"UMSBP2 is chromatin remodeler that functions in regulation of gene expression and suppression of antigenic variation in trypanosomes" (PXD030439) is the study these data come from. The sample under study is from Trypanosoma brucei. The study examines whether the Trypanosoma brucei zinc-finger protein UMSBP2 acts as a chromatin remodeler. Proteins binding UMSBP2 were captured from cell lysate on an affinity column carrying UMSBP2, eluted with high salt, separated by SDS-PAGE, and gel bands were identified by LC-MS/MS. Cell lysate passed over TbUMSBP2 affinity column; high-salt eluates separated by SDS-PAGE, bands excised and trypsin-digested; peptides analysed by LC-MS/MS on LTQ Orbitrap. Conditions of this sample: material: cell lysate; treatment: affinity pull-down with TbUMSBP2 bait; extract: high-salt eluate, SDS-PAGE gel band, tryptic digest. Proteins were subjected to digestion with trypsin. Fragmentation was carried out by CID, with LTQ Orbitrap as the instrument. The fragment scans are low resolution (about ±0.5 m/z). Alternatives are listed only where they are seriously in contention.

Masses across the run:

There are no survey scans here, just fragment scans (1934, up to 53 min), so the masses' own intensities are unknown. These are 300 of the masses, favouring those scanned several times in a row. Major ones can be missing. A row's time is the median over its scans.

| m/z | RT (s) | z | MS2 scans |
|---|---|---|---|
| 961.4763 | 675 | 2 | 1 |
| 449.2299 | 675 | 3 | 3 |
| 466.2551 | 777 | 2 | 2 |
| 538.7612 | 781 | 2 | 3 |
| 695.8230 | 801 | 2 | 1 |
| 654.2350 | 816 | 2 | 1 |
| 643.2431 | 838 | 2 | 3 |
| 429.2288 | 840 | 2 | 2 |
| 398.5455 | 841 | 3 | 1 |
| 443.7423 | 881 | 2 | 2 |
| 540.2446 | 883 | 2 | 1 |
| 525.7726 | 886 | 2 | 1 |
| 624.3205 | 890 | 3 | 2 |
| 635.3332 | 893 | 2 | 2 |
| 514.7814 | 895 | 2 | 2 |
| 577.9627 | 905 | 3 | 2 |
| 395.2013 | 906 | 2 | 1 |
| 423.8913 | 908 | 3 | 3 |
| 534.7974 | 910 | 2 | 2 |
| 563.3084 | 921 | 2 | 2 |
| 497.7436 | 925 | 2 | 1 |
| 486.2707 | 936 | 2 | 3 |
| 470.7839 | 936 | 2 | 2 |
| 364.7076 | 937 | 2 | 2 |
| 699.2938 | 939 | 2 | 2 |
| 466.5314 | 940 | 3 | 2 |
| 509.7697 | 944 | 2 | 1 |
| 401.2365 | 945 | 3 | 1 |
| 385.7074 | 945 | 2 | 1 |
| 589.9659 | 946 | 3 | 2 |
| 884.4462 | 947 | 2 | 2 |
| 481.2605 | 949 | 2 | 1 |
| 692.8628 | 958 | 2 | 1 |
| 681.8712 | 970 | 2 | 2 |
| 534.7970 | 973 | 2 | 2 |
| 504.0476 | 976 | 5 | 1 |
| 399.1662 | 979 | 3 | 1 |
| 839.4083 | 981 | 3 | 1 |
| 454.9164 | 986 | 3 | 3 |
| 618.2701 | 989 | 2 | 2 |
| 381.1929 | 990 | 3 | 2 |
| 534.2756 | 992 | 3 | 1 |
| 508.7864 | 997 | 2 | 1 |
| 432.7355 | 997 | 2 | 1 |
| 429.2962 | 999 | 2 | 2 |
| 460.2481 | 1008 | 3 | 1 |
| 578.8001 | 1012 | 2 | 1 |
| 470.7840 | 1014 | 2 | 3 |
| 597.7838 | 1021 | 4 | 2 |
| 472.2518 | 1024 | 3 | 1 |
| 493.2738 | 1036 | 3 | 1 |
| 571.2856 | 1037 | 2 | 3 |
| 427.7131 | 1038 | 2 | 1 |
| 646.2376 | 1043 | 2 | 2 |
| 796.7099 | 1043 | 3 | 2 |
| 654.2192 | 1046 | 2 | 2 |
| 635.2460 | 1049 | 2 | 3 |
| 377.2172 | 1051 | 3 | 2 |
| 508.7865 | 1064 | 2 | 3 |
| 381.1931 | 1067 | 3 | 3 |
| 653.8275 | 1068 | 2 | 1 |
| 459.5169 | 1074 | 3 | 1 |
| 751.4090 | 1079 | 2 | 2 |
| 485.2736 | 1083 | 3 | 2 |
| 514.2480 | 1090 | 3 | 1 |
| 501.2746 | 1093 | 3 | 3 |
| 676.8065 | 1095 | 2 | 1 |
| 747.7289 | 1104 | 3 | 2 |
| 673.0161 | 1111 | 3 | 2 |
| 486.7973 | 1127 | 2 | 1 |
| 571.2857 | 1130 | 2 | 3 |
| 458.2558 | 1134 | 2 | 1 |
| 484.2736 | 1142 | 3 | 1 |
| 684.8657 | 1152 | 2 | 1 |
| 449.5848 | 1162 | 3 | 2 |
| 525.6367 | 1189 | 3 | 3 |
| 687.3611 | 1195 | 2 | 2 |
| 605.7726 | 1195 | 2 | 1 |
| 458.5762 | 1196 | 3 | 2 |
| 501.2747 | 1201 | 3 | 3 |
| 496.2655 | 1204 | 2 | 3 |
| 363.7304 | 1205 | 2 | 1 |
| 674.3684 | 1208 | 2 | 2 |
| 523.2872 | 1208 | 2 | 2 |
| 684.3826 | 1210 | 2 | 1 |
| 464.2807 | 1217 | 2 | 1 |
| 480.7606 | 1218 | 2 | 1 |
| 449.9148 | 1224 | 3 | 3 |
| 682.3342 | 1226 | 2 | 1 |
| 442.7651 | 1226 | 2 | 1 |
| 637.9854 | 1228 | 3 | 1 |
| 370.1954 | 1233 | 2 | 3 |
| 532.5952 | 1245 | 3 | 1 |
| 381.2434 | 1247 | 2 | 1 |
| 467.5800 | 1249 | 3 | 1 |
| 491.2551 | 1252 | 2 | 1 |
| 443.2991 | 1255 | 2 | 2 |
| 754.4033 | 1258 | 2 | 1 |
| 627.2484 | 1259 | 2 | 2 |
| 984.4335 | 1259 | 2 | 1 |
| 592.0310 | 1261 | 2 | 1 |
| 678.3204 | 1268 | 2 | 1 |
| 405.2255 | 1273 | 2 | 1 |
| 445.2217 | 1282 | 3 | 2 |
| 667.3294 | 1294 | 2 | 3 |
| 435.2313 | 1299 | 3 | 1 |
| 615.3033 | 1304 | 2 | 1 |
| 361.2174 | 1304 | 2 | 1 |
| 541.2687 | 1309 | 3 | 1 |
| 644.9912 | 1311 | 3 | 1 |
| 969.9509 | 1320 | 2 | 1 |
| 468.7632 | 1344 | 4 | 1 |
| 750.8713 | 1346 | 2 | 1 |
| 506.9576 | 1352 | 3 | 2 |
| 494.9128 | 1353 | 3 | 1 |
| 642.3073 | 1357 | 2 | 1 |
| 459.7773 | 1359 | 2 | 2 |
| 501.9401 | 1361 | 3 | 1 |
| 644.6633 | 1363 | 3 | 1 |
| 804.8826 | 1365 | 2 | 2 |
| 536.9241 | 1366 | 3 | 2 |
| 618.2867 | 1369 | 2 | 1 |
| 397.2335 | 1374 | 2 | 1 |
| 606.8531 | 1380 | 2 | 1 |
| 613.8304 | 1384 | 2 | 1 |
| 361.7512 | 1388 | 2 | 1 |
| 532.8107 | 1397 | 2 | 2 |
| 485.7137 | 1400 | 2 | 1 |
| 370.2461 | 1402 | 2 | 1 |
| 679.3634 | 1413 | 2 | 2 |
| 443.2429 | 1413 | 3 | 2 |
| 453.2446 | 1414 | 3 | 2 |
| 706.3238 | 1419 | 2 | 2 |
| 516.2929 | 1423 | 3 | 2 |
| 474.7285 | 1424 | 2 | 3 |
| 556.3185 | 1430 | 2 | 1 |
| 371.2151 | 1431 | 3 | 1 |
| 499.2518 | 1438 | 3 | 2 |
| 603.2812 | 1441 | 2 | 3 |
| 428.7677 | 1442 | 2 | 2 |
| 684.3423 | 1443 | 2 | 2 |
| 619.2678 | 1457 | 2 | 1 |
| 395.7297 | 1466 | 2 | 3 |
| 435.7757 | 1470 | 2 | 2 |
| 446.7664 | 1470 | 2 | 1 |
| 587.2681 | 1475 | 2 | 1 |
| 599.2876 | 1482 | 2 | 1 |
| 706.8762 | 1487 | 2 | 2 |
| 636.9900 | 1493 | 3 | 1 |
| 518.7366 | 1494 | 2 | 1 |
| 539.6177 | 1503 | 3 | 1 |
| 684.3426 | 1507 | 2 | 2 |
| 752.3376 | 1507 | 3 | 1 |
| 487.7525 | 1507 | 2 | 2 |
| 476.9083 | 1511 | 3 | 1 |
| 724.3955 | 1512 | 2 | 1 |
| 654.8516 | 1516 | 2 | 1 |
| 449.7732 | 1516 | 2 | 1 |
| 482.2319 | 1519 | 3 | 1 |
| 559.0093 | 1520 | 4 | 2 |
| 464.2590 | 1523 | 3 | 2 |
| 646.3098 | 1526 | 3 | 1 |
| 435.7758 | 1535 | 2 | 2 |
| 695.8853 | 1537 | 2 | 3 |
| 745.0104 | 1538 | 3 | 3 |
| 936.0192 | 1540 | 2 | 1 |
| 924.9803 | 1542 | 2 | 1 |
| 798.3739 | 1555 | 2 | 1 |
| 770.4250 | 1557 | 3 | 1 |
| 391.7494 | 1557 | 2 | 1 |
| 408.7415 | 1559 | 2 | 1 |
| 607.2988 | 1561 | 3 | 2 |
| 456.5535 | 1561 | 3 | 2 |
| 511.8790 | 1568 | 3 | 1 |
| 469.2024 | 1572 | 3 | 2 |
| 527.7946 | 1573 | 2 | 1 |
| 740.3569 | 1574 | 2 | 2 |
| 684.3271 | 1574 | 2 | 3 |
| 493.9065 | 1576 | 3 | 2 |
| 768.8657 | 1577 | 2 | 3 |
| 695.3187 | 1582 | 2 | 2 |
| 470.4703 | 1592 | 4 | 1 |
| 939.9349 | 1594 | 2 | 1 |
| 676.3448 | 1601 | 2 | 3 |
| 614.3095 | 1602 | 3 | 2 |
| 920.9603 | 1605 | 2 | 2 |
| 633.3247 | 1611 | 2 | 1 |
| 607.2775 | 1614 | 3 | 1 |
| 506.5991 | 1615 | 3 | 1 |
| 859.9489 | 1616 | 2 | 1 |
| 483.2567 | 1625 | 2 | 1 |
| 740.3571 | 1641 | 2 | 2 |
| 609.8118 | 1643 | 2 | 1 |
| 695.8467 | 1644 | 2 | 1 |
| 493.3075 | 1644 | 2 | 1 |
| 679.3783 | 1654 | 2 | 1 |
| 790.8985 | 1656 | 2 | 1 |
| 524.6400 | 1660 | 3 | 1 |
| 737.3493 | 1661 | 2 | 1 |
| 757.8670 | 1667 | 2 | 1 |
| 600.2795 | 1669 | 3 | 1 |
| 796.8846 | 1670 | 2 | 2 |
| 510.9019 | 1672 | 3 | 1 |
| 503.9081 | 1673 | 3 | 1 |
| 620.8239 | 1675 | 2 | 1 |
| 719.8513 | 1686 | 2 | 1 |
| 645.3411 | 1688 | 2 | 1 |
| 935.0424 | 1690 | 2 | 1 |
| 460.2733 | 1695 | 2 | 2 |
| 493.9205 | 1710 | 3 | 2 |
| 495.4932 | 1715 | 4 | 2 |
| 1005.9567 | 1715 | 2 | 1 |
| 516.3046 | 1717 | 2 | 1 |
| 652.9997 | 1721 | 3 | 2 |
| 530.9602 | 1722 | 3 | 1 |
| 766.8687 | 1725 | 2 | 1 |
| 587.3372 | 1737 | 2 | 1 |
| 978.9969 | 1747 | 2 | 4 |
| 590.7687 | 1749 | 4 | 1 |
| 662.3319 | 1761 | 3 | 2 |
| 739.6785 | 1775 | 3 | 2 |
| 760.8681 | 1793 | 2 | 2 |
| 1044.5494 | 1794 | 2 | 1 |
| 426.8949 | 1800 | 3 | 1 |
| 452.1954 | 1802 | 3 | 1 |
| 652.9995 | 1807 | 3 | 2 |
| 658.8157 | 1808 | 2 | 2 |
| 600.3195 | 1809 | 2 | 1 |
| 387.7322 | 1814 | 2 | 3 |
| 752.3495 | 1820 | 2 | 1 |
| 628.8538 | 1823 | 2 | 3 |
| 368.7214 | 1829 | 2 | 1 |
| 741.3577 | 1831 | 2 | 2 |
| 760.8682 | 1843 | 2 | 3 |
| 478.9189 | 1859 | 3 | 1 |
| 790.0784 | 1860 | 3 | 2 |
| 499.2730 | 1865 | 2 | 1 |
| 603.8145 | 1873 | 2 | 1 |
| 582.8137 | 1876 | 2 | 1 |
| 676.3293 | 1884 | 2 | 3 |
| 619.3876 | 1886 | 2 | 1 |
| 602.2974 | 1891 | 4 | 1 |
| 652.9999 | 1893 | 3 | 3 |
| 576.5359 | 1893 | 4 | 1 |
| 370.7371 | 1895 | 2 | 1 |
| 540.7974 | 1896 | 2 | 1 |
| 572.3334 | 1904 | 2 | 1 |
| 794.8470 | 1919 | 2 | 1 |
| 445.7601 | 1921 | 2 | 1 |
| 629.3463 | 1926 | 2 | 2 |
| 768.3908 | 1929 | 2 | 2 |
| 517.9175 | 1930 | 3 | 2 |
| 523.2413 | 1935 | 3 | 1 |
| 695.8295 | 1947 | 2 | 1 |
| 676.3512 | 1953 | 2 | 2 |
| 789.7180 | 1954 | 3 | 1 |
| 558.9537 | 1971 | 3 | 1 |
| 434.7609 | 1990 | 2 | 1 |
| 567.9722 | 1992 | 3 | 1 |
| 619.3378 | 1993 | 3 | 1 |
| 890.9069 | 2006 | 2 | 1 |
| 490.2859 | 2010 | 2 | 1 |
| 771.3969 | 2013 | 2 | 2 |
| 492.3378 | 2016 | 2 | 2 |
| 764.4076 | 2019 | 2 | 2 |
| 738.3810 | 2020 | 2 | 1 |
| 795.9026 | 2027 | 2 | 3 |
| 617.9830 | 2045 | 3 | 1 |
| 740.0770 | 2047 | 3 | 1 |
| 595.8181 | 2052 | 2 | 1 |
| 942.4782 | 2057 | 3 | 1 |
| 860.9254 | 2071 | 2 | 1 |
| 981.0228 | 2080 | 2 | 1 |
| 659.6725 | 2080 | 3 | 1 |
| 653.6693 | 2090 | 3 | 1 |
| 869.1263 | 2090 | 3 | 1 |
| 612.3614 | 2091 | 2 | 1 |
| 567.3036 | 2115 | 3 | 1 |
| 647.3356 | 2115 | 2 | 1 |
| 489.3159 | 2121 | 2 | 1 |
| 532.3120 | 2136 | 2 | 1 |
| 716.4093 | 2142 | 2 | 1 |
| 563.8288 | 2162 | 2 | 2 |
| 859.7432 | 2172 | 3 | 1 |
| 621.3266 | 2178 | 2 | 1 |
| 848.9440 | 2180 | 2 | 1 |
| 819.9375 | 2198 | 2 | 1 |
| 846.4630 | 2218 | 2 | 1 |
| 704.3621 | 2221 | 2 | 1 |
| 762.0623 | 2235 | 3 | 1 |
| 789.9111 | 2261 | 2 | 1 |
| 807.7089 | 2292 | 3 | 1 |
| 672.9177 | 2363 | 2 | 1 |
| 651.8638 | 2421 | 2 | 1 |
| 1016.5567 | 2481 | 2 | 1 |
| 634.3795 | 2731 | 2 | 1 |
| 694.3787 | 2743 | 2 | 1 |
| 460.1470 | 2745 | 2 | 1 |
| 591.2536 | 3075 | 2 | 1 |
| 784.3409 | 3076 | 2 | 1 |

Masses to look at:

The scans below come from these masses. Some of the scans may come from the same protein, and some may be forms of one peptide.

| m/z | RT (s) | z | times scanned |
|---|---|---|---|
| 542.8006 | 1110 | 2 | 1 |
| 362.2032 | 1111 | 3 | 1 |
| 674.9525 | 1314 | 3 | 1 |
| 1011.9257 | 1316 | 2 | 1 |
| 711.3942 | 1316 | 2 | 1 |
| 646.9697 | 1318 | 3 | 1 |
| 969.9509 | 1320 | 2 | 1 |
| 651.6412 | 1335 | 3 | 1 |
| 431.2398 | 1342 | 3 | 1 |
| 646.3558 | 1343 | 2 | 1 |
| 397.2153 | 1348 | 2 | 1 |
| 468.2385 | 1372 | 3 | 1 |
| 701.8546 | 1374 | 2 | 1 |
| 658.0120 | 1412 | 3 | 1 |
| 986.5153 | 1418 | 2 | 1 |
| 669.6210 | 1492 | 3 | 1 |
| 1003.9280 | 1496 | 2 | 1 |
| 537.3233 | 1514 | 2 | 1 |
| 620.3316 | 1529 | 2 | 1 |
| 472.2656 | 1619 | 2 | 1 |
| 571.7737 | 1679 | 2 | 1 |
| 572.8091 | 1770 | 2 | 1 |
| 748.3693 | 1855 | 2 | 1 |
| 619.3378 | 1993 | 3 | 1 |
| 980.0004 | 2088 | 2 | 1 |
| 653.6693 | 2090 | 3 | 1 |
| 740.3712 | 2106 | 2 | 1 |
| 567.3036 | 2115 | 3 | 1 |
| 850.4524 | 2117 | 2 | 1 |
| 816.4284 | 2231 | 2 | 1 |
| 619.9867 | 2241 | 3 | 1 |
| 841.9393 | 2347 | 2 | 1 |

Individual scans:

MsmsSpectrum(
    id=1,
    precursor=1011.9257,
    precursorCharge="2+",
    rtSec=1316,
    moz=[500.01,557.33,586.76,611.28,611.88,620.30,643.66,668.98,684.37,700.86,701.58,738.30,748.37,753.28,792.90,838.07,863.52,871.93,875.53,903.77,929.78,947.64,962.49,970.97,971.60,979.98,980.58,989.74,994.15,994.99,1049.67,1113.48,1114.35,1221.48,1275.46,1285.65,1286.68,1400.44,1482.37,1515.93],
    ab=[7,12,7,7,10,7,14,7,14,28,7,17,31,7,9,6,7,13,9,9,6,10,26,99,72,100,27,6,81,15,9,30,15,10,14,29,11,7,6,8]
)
Plausible peptides:
  ESGFSDDGDYSDKNM[Oxidation]IAR - high
Marked peaks: 557.33 [y9 2+], 620.30 [y5], 643.66 [y11 2+], 700.86 [y12 2+], 738.30 [b7], 748.37 [y6], 792.90 [y14-H2O 2+], 863.52 [y7], 875.53 [y15 2+], 903.77 [y16 2+], 947.64 [y17 2+], 1113.48 [y9], 1114.35 [y9 M+1], 1275.46 [b12], 1285.65 [y11], 1286.68 [y11 M+1]

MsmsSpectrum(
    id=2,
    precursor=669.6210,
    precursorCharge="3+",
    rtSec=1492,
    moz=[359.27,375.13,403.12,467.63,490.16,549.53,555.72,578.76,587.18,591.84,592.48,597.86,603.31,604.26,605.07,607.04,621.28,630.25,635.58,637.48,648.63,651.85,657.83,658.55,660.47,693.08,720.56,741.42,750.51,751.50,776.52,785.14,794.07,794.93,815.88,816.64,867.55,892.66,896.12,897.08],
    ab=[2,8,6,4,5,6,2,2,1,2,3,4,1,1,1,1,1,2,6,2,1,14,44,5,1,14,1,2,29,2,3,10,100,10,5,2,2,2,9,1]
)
Relative to scan 1, the neutral mass is about 16.00 Da lighter. Shifted by that mass, divided by the ion's charge: that scan's y9 2+ to 549.53, y11 2+ to 635.58, y12 2+ to 693.08, y15 2+ to 867.55, y16 2+ to 896.12.
Plausible peptides:
  ESGFSDDGDYSDKNMIAR - high
Marked peaks: 403.12 [b4-H2O], 549.53 [y9 2+], 635.58 [y11 2+], 693.08 [y12 2+], 750.51 [y13 2+ or b14-H2O 2+], 785.14 [y14-H2O 2+ or y14-NH3 2+], 794.07 [y14 2+], 815.88 [b15-H2O 2+], 867.55 [y15 2+], 896.12 [y16 2+]

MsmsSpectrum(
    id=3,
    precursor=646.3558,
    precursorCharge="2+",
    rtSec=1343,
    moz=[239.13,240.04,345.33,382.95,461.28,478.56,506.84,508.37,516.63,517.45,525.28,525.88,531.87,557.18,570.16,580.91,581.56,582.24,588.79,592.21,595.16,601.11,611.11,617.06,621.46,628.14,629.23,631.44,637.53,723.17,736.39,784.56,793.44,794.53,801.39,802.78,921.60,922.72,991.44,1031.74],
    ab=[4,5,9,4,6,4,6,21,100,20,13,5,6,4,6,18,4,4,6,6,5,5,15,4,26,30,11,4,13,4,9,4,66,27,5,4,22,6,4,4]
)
Plausible peptides:
  LEQKGDIYLGR - high
Marked peaks: 345.33 [y3], 461.28 [y8 2+], 508.37 [y4], 516.63 [y9-H2O 2+], 525.28 [y9 2+], 580.91 [y10-H2O 2+], 621.46 [y5], 637.53 [precursor-H2O 2+], 736.39 [y6], 784.56 [b7], 793.44 [y7], 794.53 [y7 M+1], 921.60 [y8], 922.72 [y8 M+1], 1031.74 [y9-H2O]

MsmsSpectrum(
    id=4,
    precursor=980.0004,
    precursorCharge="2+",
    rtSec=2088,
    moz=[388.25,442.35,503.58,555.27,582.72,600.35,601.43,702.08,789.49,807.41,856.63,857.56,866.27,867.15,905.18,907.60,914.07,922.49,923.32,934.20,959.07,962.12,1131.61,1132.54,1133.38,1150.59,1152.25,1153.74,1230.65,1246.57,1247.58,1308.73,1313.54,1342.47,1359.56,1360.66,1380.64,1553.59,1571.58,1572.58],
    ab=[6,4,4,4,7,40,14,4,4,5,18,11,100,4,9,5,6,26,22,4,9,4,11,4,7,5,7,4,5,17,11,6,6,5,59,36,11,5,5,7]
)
Plausible peptides:
  DLPGTADHYYLIPDIQK - high
Marked peaks: 388.25 [y3], 555.27 [b6], 600.35 [y5], 601.43 [y5 M+1], 807.41 [b8], 866.27 [y15 2+], 922.49 [y16 2+], 1133.38 [b10], 1246.57 [b11], 1247.58 [b11 M+1], 1359.56 [b12], 1360.66 [b12 M+1], 1553.59 [b14-H2O], 1571.58 [b14]

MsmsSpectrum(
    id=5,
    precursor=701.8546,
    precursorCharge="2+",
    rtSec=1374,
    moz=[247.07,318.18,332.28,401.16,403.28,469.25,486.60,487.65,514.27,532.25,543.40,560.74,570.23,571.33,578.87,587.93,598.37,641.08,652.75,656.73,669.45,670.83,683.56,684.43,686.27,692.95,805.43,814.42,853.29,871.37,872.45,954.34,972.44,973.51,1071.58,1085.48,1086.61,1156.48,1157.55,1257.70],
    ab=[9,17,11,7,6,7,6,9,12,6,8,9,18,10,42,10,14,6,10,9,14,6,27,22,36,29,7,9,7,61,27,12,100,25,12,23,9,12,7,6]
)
Plausible peptides:
  VFALTGTDEHGQK - high
Marked peaks: 247.07 [b2], 318.18 [b3], 332.28 [y3], 403.28 [a4], 469.25 [y4], 486.60 [y9 2+], 514.27 [b5-H2O], 532.25 [b5], 543.40 [y10 2+], 578.87 [y11 2+], 598.37 [y5], 652.75 [y12 2+], 692.95 [precursor-H2O 2+], 805.43 [b8], 814.42 [y7], 853.29 [y8-H2O], 871.37 [y8], 872.45 [y8 M+1], 954.34 [y9-H2O], 972.44 [y9], 973.51 [y9 M+1], 1071.58 [b10], 1085.48 [y10], 1086.61 [y10 M+1], 1156.48 [y11], 1157.55 [y11 M+1]

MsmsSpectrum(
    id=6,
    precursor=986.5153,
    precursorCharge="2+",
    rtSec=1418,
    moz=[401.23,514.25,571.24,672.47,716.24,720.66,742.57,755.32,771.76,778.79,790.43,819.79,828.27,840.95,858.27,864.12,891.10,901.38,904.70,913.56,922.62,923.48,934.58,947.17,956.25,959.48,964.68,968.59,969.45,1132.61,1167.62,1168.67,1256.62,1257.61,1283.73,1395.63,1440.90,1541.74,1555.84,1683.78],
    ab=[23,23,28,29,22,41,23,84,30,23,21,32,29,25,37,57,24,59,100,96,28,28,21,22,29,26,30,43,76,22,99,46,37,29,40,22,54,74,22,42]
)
Compared with scan 5, the neutral mass is about 569.32 Da heavier. Shifted by that mass, divided by the ion's charge: scan 5's y3 to 901.38 (y9 here), y5 to 1167.62 (y11 here), y9 to 1541.74 (y15 here), y10 2+ to 828.27 (y16 2+ here).
Plausible peptides:
  VFALTGTDEHGQKVAEAAK - high
Marked peaks: 401.23 [y4-NH3], 514.25 [b5-H2O], 571.24 [b6-H2O or y6-NH3], 672.47 [b7-H2O], 716.24 [y7], 720.66 [y14 2+], 742.57 [b14 2+], 771.76 [y15 2+], 828.27 [y16 2+], 901.38 [y9], 913.56 [b18 2+], 934.58 [b9], 1167.62 [y11], 1168.67 [y11 M+1], 1256.62 [b12], 1257.61 [b12 M+1], 1541.74 [y15], 1683.78 [b16]

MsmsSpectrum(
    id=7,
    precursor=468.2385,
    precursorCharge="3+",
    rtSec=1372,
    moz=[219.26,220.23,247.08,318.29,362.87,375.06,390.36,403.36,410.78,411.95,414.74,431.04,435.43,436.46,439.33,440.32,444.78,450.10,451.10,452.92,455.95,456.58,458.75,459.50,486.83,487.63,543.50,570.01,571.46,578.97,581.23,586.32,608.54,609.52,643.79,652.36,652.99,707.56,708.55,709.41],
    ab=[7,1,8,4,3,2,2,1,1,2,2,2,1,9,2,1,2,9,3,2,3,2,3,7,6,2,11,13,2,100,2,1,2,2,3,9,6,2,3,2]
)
The same neutral mass as scan 5, in a different charge state and at about the same time. Recurring here: that scan's b2, b3, y9 2+, y10 2+, y11 2+ and y12 2+.
Plausible peptides:
  VFALTGTDEHGQK - fairly high
Marked peaks: 219.26 [a2], 247.08 [b2], 318.29 [b3], 436.46 [y8 2+], 458.75 [b9-H2O 2+], 486.83 [y9 2+], 543.50 [y10 2+], 570.01 [y11-H2O 2+], 578.97 [y11 2+], 581.23 [y5-NH3], 652.36 [y12 2+]

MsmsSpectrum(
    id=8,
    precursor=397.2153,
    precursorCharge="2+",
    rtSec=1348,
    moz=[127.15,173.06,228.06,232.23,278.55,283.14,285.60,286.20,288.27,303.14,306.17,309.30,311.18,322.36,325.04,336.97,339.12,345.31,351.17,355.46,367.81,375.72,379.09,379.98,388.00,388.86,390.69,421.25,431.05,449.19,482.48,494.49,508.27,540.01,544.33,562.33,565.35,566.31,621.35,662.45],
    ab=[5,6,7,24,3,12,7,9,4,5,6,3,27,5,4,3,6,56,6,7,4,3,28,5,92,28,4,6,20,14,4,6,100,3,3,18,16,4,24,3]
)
Relative to scan 3, the neutral mass is about 498.28 Da lighter. Shared peaks include scan 3's y3, y4 and y5. Shifted by that mass: that scan's b7 to 286.20 (b3 here).
Plausible peptides:
  GDIYLGR - fairly high
Marked peaks: 173.06 [b2], 232.23 [y2], 286.20 [b3], 311.18 [y5 2+], 345.31 [y3], 388.00 [precursor-H2O 2+], 421.25 [a4], 449.19 [b4], 508.27 [y4], 544.33 [b5-H2O], 562.33 [b5], 621.35 [y5]

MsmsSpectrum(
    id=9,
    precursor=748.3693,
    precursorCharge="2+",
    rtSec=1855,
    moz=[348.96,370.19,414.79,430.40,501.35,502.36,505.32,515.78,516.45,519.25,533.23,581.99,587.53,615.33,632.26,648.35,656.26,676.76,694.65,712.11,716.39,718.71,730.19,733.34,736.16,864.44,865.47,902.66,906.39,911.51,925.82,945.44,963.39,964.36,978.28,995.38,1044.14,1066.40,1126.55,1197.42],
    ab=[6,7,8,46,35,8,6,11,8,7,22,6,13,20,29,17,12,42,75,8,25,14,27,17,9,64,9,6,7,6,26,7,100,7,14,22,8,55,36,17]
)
Plausible peptides:
  AINAYVTDM[Oxidation]APWK - high
Marked peaks: 370.19 [b4], 430.40 [y3], 501.35 [y4], 502.36 [y4 M+1], 505.32 [a5], 533.23 [b5], 615.33 [b6-NH3], 632.26 [b6], 648.35 [y5], 656.26 [y11 2+], 716.39 [b7-NH3], 733.34 [b7], 864.44 [y7], 865.47 [y7 M+1], 945.44 [y8-H2O], 963.39 [y8], 964.36 [y8 M+1], 978.28 [b9-NH3], 995.38 [b9], 1066.40 [b10], 1126.55 [y9], 1197.42 [y10]

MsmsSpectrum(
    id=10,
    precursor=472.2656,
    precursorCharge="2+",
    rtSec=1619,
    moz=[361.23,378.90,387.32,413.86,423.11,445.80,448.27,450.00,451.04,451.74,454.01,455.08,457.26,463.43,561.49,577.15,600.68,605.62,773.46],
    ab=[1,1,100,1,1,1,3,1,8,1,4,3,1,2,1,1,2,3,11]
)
Plausible peptides:
  GLPDLSVSR - high
Marked peaks: 387.32 [y7 2+], 448.27 [y4], 463.43 [precursor-H2O 2+], 773.46 [y7]

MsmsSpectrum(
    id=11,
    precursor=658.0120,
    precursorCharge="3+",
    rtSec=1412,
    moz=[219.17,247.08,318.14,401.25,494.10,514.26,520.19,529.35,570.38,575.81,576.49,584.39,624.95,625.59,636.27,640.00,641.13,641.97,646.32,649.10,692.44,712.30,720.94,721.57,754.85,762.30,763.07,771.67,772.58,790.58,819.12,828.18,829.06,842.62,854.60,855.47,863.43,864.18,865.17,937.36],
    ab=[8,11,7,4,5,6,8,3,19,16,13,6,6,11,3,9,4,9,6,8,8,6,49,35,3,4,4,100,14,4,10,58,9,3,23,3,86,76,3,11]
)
The same neutral mass as scan 6, in a different charge state and at about the same time. Recurring here: scan 6's y14 2+, y15 2+ and y16 2+.
Plausible peptides:
  VFALTGTDEHGQKVAEAAK - high
Marked peaks: 219.17 [a2], 247.08 [b2], 318.14 [b3], 401.25 [y4-NH3], 514.26 [b5-H2O], 520.19 [y10 2+], 584.39 [y11 2+], 641.97 [y12 2+], 692.44 [y13 2+], 720.94 [y14 2+], 771.67 [y15 2+], 819.12 [y16-H2O 2+], 828.18 [y16 2+], 842.62 [b16 2+], 854.60 [y17-H2O 2+], 863.43 [y17 2+], 937.36 [y18 2+]

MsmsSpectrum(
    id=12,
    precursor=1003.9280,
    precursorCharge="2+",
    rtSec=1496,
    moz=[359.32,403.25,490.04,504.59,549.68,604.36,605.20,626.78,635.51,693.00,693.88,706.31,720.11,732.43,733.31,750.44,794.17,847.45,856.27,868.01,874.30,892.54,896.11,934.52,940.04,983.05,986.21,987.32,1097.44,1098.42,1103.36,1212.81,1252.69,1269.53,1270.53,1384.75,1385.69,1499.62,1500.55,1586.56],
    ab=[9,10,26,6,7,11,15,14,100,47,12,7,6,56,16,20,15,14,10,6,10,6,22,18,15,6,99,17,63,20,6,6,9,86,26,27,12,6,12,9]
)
The same neutral mass as scan 2, in a different charge state and at about the same time. Shared peaks include that scan's y9 2+, y11 2+, y12 2+, y14 2+ and y16 2+.
Plausible peptides:
  ESGFSDDGDYSDKNMIAR - high
Marked peaks: 359.32 [y3], 403.25 [b4-H2O], 490.04 [y4 or b5-H2O], 549.68 [y9 2+], 604.36 [y5], 605.20 [b6-H2O], 635.51 [y11 2+], 693.00 [y12 2+], 720.11 [b7-H2O], 732.43 [y6], 733.31 [y6 M+1], 750.44 [y13 2+ or b14-H2O 2+], 794.17 [y14 2+], 847.45 [y7], 892.54 [b9-H2O], 896.11 [y16 2+], 934.52 [y8], 1097.44 [y9], 1098.42 [y9 M+1], 1212.81 [y10], 1252.69 [y11-NH3], 1269.53 [y11], 1270.53 [y11 M+1], 1384.75 [y12], 1385.69 [y12 M+1], 1500.55 [b14-NH3], 1586.56 [y14]

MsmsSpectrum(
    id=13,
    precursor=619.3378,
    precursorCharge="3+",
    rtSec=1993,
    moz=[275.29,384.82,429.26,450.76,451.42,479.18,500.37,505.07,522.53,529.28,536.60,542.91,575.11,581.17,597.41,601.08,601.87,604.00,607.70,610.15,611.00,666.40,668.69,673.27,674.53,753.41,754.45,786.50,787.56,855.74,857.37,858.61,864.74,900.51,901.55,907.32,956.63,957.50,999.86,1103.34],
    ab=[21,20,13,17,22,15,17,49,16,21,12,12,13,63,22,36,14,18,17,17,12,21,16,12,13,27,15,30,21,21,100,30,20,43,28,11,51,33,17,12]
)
Plausible peptides:
  RQTAESLAVFSYLDKK - high
Marked peaks: 275.29 [y2], 429.26 [b8 2+ or a4], 450.76 [y7 2+], 479.18 [b9 2+], 500.37 [y8 2+], 666.40 [y5], 673.27 [b6], 753.41 [y6], 754.45 [y6 M+1], 786.50 [b7 or y14 2+], 855.74 [b15 2+], 857.37 [b8], 900.51 [y7], 901.55 [y7 M+1], 956.63 [b9], 957.50 [b9 M+1]

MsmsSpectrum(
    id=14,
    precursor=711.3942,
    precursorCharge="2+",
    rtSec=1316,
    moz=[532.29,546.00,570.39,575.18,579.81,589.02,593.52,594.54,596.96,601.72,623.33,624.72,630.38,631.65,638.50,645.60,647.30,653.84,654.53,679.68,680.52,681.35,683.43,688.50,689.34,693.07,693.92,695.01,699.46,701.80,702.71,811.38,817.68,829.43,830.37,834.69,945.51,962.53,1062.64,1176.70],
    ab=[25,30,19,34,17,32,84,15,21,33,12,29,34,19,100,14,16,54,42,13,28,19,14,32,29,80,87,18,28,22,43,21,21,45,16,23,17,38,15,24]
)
Plausible peptides:
  DSEKQQLPHLVK - high
Marked peaks: 546.00 [y9 2+], 570.39 [b5-H2O], 589.02 [b10 2+], 593.52 [y5], 594.54 [y5 M+1], 638.50 [b11 2+], 653.84 [y11 2+], 699.46 [b6-NH3], 702.71 [precursor-H2O 2+], 811.38 [b7-H2O], 829.43 [b7], 830.37 [b7 M+1], 834.69 [y7], 962.53 [y8], 1176.70 [b10]

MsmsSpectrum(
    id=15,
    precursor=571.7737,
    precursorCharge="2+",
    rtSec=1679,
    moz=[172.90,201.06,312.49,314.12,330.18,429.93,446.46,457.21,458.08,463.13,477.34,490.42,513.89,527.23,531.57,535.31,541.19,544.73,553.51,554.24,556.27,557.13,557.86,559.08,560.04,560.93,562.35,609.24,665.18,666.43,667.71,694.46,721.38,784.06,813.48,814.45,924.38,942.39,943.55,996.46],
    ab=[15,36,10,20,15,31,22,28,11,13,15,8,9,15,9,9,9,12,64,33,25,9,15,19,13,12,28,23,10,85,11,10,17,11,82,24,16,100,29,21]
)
Plausible peptides:
  AEEFGYDALK - high
Marked peaks: 201.06 [b2], 330.18 [b3], 446.46 [y4], 477.34 [b4], 609.24 [y5], 666.43 [y6], 813.48 [y7], 814.45 [y7 M+1], 942.39 [y8], 943.55 [y8 M+1], 996.46 [b9]

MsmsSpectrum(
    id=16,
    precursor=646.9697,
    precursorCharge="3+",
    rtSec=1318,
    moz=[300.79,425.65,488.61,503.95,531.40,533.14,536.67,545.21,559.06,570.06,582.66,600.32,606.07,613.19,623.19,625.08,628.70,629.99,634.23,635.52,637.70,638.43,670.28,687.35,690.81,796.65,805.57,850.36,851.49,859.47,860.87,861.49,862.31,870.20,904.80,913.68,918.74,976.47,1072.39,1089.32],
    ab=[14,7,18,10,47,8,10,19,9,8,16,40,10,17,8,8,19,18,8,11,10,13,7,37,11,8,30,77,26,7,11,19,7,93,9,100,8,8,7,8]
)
Plausible peptides:
  ISENDDRC[Carbamidomethyl]VYSPAVEGK - fairly high
Marked peaks: 300.79 [y6 2+], 425.65 [y8 2+], 545.21 [b9 2+], 559.06 [b5], 600.32 [y6], 687.35 [y7], 690.81 [y12 2+], 805.57 [y14 2+], 850.36 [y8], 851.49 [y8 M+1], 859.47 [b15-H2O 2+], 860.87 [y15-H2O 2+], 870.20 [y15 2+], 913.68 [y16 2+], 1072.39 [b9-NH3], 1089.32 [b9]

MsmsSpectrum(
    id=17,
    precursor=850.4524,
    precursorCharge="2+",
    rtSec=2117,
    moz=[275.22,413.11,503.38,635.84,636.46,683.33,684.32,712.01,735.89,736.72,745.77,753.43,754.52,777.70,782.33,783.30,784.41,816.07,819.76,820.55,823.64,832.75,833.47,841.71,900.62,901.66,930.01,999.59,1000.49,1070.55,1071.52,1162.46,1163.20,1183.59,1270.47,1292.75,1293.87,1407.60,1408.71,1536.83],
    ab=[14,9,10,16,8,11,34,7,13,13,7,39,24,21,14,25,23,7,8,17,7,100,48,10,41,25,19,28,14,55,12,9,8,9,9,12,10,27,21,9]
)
Compared with scan 13, the neutral mass is about 156.10 Da lighter. Shared peaks include that scan's y2, y6 and y7.
Plausible peptides:
  QTAESLAVFSYLDKK - high
Marked peaks: 275.22 [y2], 413.11 [b4-NH3], 503.38 [y4], 635.84 [y11 2+], 683.33 [b7-H2O], 684.32 [b7-NH3], 735.89 [y13 2+], 753.43 [y6], 754.52 [y6 M+1], 777.70 [b14 2+ or y14-H2O 2+], 782.33 [b8-H2O], 783.30 [b8-NH3], 841.71 [precursor-H2O 2+], 900.62 [y7], 901.66 [y7 M+1], 999.59 [y8], 1000.49 [y8 M+1], 1070.55 [y9], 1071.52 [y9 M+1], 1183.59 [y10], 1292.75 [b12-H2O], 1293.87 [b12-H2O M+1], 1407.60 [b13-H2O], 1536.83 [b14-NH3]

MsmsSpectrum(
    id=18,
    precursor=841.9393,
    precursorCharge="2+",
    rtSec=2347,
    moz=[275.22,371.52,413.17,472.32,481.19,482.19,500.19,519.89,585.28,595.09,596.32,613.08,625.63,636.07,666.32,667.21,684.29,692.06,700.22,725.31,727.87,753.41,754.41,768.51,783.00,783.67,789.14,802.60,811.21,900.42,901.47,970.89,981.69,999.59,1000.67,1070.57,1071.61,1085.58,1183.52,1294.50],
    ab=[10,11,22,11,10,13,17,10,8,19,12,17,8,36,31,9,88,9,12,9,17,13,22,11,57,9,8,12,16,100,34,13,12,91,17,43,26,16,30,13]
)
Compared with scan 17, the neutral mass is about 17.03 Da lighter. The peaks in common include that scan's y2, y6, y7, y8, y9, y10 and y11 2+.
Plausible peptides:
  [Gln->pyro-Glu]-QTAESLAVFSYLDKK - high
Marked peaks: 275.22 [y2], 413.17 [b4], 482.19 [b5-H2O], 500.19 [b5], 585.28 [a6], 636.07 [y11 2+], 666.32 [y5], 667.21 [y5 M+1], 684.29 [b7], 753.41 [y6], 900.42 [y7], 901.47 [y7 M+1], 999.59 [y8], 1000.67 [y8 M+1], 1070.57 [y9], 1071.61 [y9 M+1], 1183.52 [y10]

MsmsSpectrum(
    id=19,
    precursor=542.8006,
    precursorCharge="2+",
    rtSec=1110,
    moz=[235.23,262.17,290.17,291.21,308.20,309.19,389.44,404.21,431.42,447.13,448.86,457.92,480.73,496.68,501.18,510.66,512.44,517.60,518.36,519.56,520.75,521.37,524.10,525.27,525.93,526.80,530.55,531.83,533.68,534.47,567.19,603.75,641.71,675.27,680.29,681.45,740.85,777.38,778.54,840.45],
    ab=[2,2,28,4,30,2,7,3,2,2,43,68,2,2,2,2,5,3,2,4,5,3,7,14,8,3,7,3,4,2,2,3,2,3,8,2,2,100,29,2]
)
Plausible peptides:
  AVHPLYTQR - high
Marked peaks: 290.17 [b3-H2O], 308.20 [b3], 404.21 [y3], 448.86 [y7-H2O 2+], 457.92 [y7 2+], 567.19 [y4], 680.29 [y5], 777.38 [y6], 778.54 [y6 M+1]

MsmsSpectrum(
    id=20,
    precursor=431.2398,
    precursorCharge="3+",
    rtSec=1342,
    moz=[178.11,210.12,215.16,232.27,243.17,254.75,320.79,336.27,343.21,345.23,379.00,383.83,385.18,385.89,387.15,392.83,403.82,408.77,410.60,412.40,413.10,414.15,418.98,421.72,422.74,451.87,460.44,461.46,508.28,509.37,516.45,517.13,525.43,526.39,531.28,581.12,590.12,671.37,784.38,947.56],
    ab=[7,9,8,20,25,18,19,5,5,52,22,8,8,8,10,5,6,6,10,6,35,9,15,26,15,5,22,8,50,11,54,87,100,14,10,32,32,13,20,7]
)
The same neutral mass as scan 3, in a different charge state and at about the same time. The peaks in common include that scan's b7, y3, y4 and y9 2+.
Plausible peptides:
  LEQKGDIYLGR - high
Marked peaks: 215.16 [a2 or y2-NH3], 232.27 [y2], 243.17 [b2], 254.75 [y4 2+], 336.27 [b6 2+], 343.21 [a3], 345.23 [y3], 383.83 [b7-H2O 2+], 392.83 [b7 2+], 508.28 [y4], 509.37 [y4 M+1], 516.45 [y9-H2O 2+], 525.43 [y9 2+], 531.28 [b9 2+], 590.12 [y10 2+], 671.37 [b6], 784.38 [b7], 947.56 [b8]

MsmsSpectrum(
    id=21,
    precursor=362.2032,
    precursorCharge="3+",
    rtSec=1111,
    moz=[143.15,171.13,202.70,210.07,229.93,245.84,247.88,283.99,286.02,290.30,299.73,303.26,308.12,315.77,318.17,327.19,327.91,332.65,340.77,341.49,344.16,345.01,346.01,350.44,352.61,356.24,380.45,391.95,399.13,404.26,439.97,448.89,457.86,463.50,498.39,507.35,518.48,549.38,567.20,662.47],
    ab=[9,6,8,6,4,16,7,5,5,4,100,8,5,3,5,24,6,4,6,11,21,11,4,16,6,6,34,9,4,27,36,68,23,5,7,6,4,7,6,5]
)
The same neutral mass as scan 19, in a different charge state and at about the same time. Recurring here: that scan's b3, y3, y4 and y7 2+.
Plausible peptides:
  AVHPLYTQR - high
Marked peaks: 143.15 [a2], 171.13 [b2], 202.70 [y3 2+], 299.73 [y7-H2O 3+], 303.26 [y2], 308.12 [b3], 340.77 [y5 2+], 341.49 [b6 2+], 380.45 [y6-H2O 2+], 391.95 [b7 2+], 404.26 [y3], 448.89 [y7-H2O 2+], 457.86 [y7 2+], 507.35 [y8 2+], 518.48 [b5], 567.20 [y4]

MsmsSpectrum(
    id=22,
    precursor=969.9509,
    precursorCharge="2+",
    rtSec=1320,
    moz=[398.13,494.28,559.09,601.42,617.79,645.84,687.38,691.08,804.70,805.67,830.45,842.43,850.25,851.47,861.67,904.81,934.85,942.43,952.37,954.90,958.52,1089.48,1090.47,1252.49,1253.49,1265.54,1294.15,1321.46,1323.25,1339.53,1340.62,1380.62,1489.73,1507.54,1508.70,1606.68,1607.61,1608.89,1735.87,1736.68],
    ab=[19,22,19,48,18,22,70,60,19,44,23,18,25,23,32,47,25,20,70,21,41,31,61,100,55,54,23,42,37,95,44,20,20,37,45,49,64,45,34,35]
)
Same neutral mass as scan 16, in a different charge state and at about the same time. Recurring here: scan 16's b5, b9, y7, y8, y12 2+ and y14 2+.
Plausible peptides:
  ISENDDRC[Carbamidomethyl]VYSPAVEGK - high
Marked peaks: 559.09 [b5], 617.79 [b10-H2O 2+], 687.38 [y7], 691.08 [y12 2+], 805.67 [y14 2+], 830.45 [b7], 850.25 [y8], 1089.48 [b9], 1252.49 [b10], 1253.49 [b10 M+1], 1265.54 [y11], 1339.53 [b11], 1340.62 [b11 M+1], 1380.62 [y12], 1489.73 [b13-H2O], 1507.54 [b13], 1606.68 [b14], 1735.87 [b15], 1736.68 [b15 M+1]

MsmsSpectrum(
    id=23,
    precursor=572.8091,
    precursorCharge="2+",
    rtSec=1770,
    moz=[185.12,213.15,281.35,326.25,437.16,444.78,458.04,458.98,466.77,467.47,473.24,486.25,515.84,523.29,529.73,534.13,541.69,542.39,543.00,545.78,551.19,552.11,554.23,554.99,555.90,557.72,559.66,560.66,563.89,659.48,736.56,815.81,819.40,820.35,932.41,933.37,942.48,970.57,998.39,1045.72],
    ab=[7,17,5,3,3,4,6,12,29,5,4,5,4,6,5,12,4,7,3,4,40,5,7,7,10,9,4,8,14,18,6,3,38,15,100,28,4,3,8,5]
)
Plausible peptides:
  VLLC[Carbamidomethyl]SYYVK - high
Marked peaks: 185.12 [a2], 213.15 [b2], 326.25 [b3], 466.77 [y7 2+], 486.25 [b4], 523.29 [y8 2+], 554.23 [y4-H2O], 563.89 [precursor-H2O 2+], 659.48 [y5], 736.56 [b6], 819.40 [y6], 820.35 [y6 M+1], 932.41 [y7], 933.37 [y7 M+1], 970.57 [a8], 998.39 [b8], 1045.72 [y8]

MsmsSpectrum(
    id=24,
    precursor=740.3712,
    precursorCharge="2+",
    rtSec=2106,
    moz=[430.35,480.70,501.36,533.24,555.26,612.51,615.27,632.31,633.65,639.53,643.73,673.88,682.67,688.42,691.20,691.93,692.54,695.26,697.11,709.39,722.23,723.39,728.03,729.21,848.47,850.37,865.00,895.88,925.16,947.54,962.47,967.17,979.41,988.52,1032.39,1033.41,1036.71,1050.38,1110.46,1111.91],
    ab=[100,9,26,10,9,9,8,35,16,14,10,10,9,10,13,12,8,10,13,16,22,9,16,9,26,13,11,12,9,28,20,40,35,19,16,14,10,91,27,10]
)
Relative to scan 9, this peptide measures about 16.00 Da lighter. The peaks in common include scan 9's b5, y3 and y4. Moved by the same mass: that scan's b9 to 979.41, b10 to 1050.38, y8 to 947.54, y9 to 1110.46.
Plausible peptides:
  AINAYVTDMAPWK - high
Marked peaks: 430.35 [y3], 501.36 [y4], 533.24 [b5], 615.27 [b6-NH3 or y5-NH3], 632.31 [y5 or b6], 848.47 [y7 or b8], 947.54 [y8], 962.47 [b9-NH3], 979.41 [b9], 1032.39 [b10-H2O], 1050.38 [b10], 1110.46 [y9]

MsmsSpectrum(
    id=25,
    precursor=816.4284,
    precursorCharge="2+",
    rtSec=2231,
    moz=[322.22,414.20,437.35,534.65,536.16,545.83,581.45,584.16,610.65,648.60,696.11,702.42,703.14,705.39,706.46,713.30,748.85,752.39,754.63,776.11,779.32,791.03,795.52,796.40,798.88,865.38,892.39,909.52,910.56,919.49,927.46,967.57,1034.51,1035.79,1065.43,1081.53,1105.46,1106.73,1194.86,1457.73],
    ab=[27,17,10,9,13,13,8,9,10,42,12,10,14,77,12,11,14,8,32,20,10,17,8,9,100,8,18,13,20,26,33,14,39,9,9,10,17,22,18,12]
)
Plausible peptides:
  LNGELADTLGNLVM[Oxidation]R - high
Marked peaks: 322.22 [y2], 414.20 [b4], 703.14 [y13 2+], 705.39 [y6], 706.46 [y6 M+1], 713.30 [b7], 796.40 [b8-H2O], 909.52 [b9-H2O], 919.49 [y8], 927.46 [b9], 1034.51 [y9], 1081.53 [b11-NH3], 1105.46 [y10], 1457.73 [b14]

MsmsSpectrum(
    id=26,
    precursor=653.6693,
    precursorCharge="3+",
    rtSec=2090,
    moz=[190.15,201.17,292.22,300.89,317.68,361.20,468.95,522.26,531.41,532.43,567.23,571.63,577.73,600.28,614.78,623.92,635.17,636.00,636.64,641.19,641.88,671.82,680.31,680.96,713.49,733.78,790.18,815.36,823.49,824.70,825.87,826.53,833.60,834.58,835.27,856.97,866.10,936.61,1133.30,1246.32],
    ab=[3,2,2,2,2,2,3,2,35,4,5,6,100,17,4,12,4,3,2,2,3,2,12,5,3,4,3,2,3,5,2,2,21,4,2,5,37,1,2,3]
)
The same neutral mass as scan 4, at another charge and at about the same time. Recurring here: scan 4's b10, y5 and y15 2+.
Plausible peptides:
  DLPGTADHYYLIPDIQK - fairly high
Marked peaks: 468.95 [y11 3+], 567.23 [b10 2+], 577.73 [y15 3+], 600.28 [y5], 614.78 [b11-H2O 2+], 623.92 [b11 2+], 680.31 [b12 2+], 713.49 [y6], 826.53 [y7], 833.60 [b15-H2O 2+], 856.97 [y15-H2O 2+], 866.10 [y15 2+], 1133.30 [b10]

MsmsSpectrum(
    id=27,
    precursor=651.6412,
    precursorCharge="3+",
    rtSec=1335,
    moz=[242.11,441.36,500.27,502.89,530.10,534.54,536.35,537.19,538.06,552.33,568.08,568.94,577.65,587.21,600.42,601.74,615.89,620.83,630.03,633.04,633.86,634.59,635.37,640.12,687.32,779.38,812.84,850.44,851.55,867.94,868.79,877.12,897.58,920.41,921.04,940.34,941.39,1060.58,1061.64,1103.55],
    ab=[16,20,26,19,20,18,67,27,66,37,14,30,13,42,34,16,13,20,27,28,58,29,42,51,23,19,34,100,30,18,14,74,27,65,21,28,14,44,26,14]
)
Plausible peptides:
  ISE[Methyl]NDDRC[Carbamidomethyl]VYSPAVEGK - very low
  ISEND[Methyl]DRC[Carbamidomethyl]VYSPAVEGK - very low
  ISENDD[Methyl]RC[Carbamidomethyl]VYSPAVEGK - very low
  ISENDDR[Methyl]C[Carbamidomethyl]VYSPAVEGK - very low
These differ only in where the modification sits.
Marked peaks, taking the likeliest candidate: 502.89 [b8 2+], 552.33 [b9 2+], 600.42 [y6], 687.32 [y7], 850.44 [y8], 851.55 [y8 M+1], 867.94 [y15-H2O 2+], 877.12 [y15 2+], 920.41 [y16 2+], 1103.55 [b9]

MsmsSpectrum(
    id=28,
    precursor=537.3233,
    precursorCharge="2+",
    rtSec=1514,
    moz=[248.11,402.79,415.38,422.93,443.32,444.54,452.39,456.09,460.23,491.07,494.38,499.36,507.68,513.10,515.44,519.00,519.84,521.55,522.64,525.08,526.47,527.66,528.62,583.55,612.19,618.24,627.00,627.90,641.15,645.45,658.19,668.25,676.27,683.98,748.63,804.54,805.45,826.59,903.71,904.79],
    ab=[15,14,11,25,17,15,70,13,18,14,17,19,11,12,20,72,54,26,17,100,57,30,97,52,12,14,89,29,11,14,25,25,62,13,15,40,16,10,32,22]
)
Plausible peptides:
  AVVKELWTK - high
Marked peaks: 248.11 [y2], 402.79 [y6 2+], 452.39 [y7 2+], 528.62 [precursor-H2O 2+], 676.27 [y5], 804.54 [y6], 805.45 [y6 M+1], 826.59 [b7], 903.71 [y7], 904.79 [y7 M+1]

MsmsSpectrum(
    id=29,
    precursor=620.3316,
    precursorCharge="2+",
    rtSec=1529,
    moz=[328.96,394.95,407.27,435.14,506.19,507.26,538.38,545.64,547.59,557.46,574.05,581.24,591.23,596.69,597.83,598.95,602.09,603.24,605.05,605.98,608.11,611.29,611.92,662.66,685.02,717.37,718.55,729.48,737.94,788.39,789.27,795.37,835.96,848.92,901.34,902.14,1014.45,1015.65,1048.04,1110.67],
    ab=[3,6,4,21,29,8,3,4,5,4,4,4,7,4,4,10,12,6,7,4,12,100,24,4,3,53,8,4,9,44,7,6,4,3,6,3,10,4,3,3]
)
Plausible peptides:
  QPIIAPNEMAR - high
Marked peaks: 435.14 [b4-NH3], 506.19 [y4], 507.26 [y4 M+1], 602.09 [y5-H2O or b6-H2O], 611.29 [precursor-H2O 2+], 717.37 [y6], 718.55 [y6 M+1], 788.39 [y7], 789.27 [y7 M+1], 901.34 [y8], 1014.45 [y9], 1015.65 [y9 M+1]

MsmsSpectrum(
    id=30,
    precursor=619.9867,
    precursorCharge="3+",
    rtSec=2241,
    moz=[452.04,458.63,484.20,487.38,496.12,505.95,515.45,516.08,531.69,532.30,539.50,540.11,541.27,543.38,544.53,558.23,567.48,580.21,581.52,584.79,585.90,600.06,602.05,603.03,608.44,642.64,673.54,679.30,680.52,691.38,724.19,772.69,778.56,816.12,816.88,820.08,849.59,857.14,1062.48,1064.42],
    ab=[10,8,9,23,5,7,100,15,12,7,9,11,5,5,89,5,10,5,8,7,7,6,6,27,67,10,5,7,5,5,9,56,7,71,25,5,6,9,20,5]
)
Plausible peptides:
  QVSPYDFTAAVAGEFKK - high
Marked peaks: 452.04 [y9-H2O 2+], 515.45 [y14 3+], 544.53 [y15 3+], 581.52 [b11-H2O 2+], 608.44 [y5], 642.64 [y12 2+], 679.30 [y6], 724.19 [y13 2+], 772.69 [y14 2+], 778.56 [y7], 816.12 [y15 2+], 849.59 [y8], 1062.48 [b10-H2O]

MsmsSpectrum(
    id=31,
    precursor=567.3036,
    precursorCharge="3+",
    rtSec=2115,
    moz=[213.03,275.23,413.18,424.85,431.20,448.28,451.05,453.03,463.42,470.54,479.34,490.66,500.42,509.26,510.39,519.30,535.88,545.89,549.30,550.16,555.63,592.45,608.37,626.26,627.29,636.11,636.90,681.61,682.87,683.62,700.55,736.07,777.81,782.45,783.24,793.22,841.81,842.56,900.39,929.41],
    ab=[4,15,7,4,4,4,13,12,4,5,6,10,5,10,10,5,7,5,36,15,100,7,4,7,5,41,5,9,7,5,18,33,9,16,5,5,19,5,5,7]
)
The same neutral mass as scan 17, in a different charge state and at about the same time. Shared peaks include scan 17's y2, y7, y11 2+ and y13 2+.
Plausible peptides:
  QTAESLAVFSYLDKK - high
Marked peaks: 213.03 [b2-NH3], 275.23 [y2], 413.18 [b4-NH3], 451.05 [y7 2+], 500.42 [y8 2+], 535.88 [y9 2+], 592.45 [y10 2+], 636.11 [y11 2+], 700.55 [y12 2+], 736.07 [y13 2+], 782.45 [b8-H2O], 900.39 [y7], 929.41 [b9-H2O]

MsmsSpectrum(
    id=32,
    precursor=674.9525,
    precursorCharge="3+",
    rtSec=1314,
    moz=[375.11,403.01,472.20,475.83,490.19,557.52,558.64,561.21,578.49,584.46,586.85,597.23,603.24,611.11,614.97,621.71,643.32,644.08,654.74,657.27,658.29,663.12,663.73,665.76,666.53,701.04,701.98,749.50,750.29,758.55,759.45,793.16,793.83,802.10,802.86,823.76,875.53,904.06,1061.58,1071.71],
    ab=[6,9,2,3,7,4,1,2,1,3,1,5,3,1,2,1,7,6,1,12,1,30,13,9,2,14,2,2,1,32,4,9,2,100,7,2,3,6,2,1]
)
The same neutral mass as scan 1, at another charge and at about the same time. Shared peaks include scan 1's y9 2+, y11 2+, y12 2+, y15 2+ and y16 2+.
Plausible peptides:
  ESGFSDDGDYSDKNM[Oxidation]IAR - high
Marked peaks: 403.01 [b4-H2O], 475.83 [y8 2+], 490.19 [b5-H2O], 557.52 [y9 2+], 614.97 [y10 2+], 643.32 [y11 2+], 701.04 [y12 2+], 749.50 [y13-H2O 2+], 758.55 [y13 2+], 793.16 [y14-H2O 2+ or y14-NH3 2+], 802.10 [y14 2+], 823.76 [b15-H2O 2+], 875.53 [y15 2+], 904.06 [y16 2+]

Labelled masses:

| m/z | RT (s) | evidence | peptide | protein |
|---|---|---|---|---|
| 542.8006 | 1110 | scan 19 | AVHPLYTQR | methionine--tRNA ligase (Q38C91) |
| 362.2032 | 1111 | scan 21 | AVHPLYTQR | methionine--tRNA ligase (Q38C91) |
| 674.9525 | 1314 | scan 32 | ESGFSDDGDYSDKNM[Oxidation]IAR | methionine--tRNA ligase (Q38C91) |
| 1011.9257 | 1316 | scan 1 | ESGFSDDGDYSDKNM[Oxidation]IAR | methionine--tRNA ligase (Q38C91) |
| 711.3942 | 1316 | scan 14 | DSEKQQLPHLVK | methionine--tRNA ligase (Q38C91) |
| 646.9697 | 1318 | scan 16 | ISENDDRC[Carbamidomethyl]VYSPAVEGK | methionine--tRNA ligase (Q38C91) |
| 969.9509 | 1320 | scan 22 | ISENDDRC[Carbamidomethyl]VYSPAVEGK | methionine--tRNA ligase (Q38C91) |
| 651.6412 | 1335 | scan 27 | ISE[Methyl]NDDRC[Carbamidomethyl]VYSPAVEGK (site uncertain) | methionine--tRNA ligase (Q38C91) |
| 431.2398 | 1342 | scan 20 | LEQKGDIYLGR | methionine--tRNA ligase (Q38C91) |
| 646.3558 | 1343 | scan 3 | LEQKGDIYLGR | methionine--tRNA ligase (Q38C91) |
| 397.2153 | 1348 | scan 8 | GDIYLGR | methionine--tRNA ligase (Q38C91) |
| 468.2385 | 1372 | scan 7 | VFALTGTDEHGQK | methionine--tRNA ligase (Q38C91) |
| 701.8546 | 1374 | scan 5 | VFALTGTDEHGQK | methionine--tRNA ligase (Q38C91) |
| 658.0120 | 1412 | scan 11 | VFALTGTDEHGQKVAEAAK | methionine--tRNA ligase (Q38C91) |
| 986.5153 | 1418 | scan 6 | VFALTGTDEHGQKVAEAAK | methionine--tRNA ligase (Q38C91) |
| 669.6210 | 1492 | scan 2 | ESGFSDDGDYSDKNMIAR | methionine--tRNA ligase (Q38C91) |
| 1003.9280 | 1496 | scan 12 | ESGFSDDGDYSDKNMIAR | methionine--tRNA ligase (Q38C91) |
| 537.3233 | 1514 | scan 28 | AVVKELWTK | methionine--tRNA ligase (Q38C91) |
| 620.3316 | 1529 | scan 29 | QPIIAPNEMAR | methionine--tRNA ligase (Q38C91) |
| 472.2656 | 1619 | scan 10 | GLPDLSVSR | methionine--tRNA ligase (Q38C91) |
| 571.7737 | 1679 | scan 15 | AEEFGYDALK | methionine--tRNA ligase (Q38C91) |
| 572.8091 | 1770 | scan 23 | VLLC[Carbamidomethyl]SYYVK | methionine--tRNA ligase (Q38C91) |
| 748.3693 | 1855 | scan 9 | AINAYVTDM[Oxidation]APWK | methionine--tRNA ligase (Q38C91) |
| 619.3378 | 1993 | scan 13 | RQTAESLAVFSYLDKK | methionine--tRNA ligase (Q38C91) |
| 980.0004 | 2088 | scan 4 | DLPGTADHYYLIPDIQK | methionine--tRNA ligase (Q38C91) |
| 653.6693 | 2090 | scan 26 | DLPGTADHYYLIPDIQK | methionine--tRNA ligase (Q38C91) |
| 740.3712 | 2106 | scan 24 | AINAYVTDMAPWK | methionine--tRNA ligase (Q38C91) |
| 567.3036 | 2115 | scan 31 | QTAESLAVFSYLDKK | methionine--tRNA ligase (Q38C91) |
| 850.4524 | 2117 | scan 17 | QTAESLAVFSYLDKK | methionine--tRNA ligase (Q38C91) |
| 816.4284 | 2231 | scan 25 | LNGELADTLGNLVM[Oxidation]R | methionine--tRNA ligase (Q38C91) |
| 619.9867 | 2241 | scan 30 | QVSPYDFTAAVAGEFKK | methionine--tRNA ligase (Q38C91) |
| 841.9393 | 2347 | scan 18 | [Gln->pyro-Glu]-QTAESLAVFSYLDKK | methionine--tRNA ligase (Q38C91) |

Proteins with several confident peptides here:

- Scans 1, 2, 3, 4, 5, 6, 7, 8, 9, 10, 11, 12, 13, 14, 15, 16, 17, 18, 19, 20, 21, 22, 23, 24, 25, 26, 27, 28, 29, 30, 31 and 32: 19 peptides of methionine--tRNA ligase (Tb10.70.6470, Q38C91). These scans cover residues 17-25, 48-58, 111-152, 186-197, 280-298, 301-317, 339-358, 443-451, 569-578, 584-616, 647-663 and 674-686 of its 773 residues.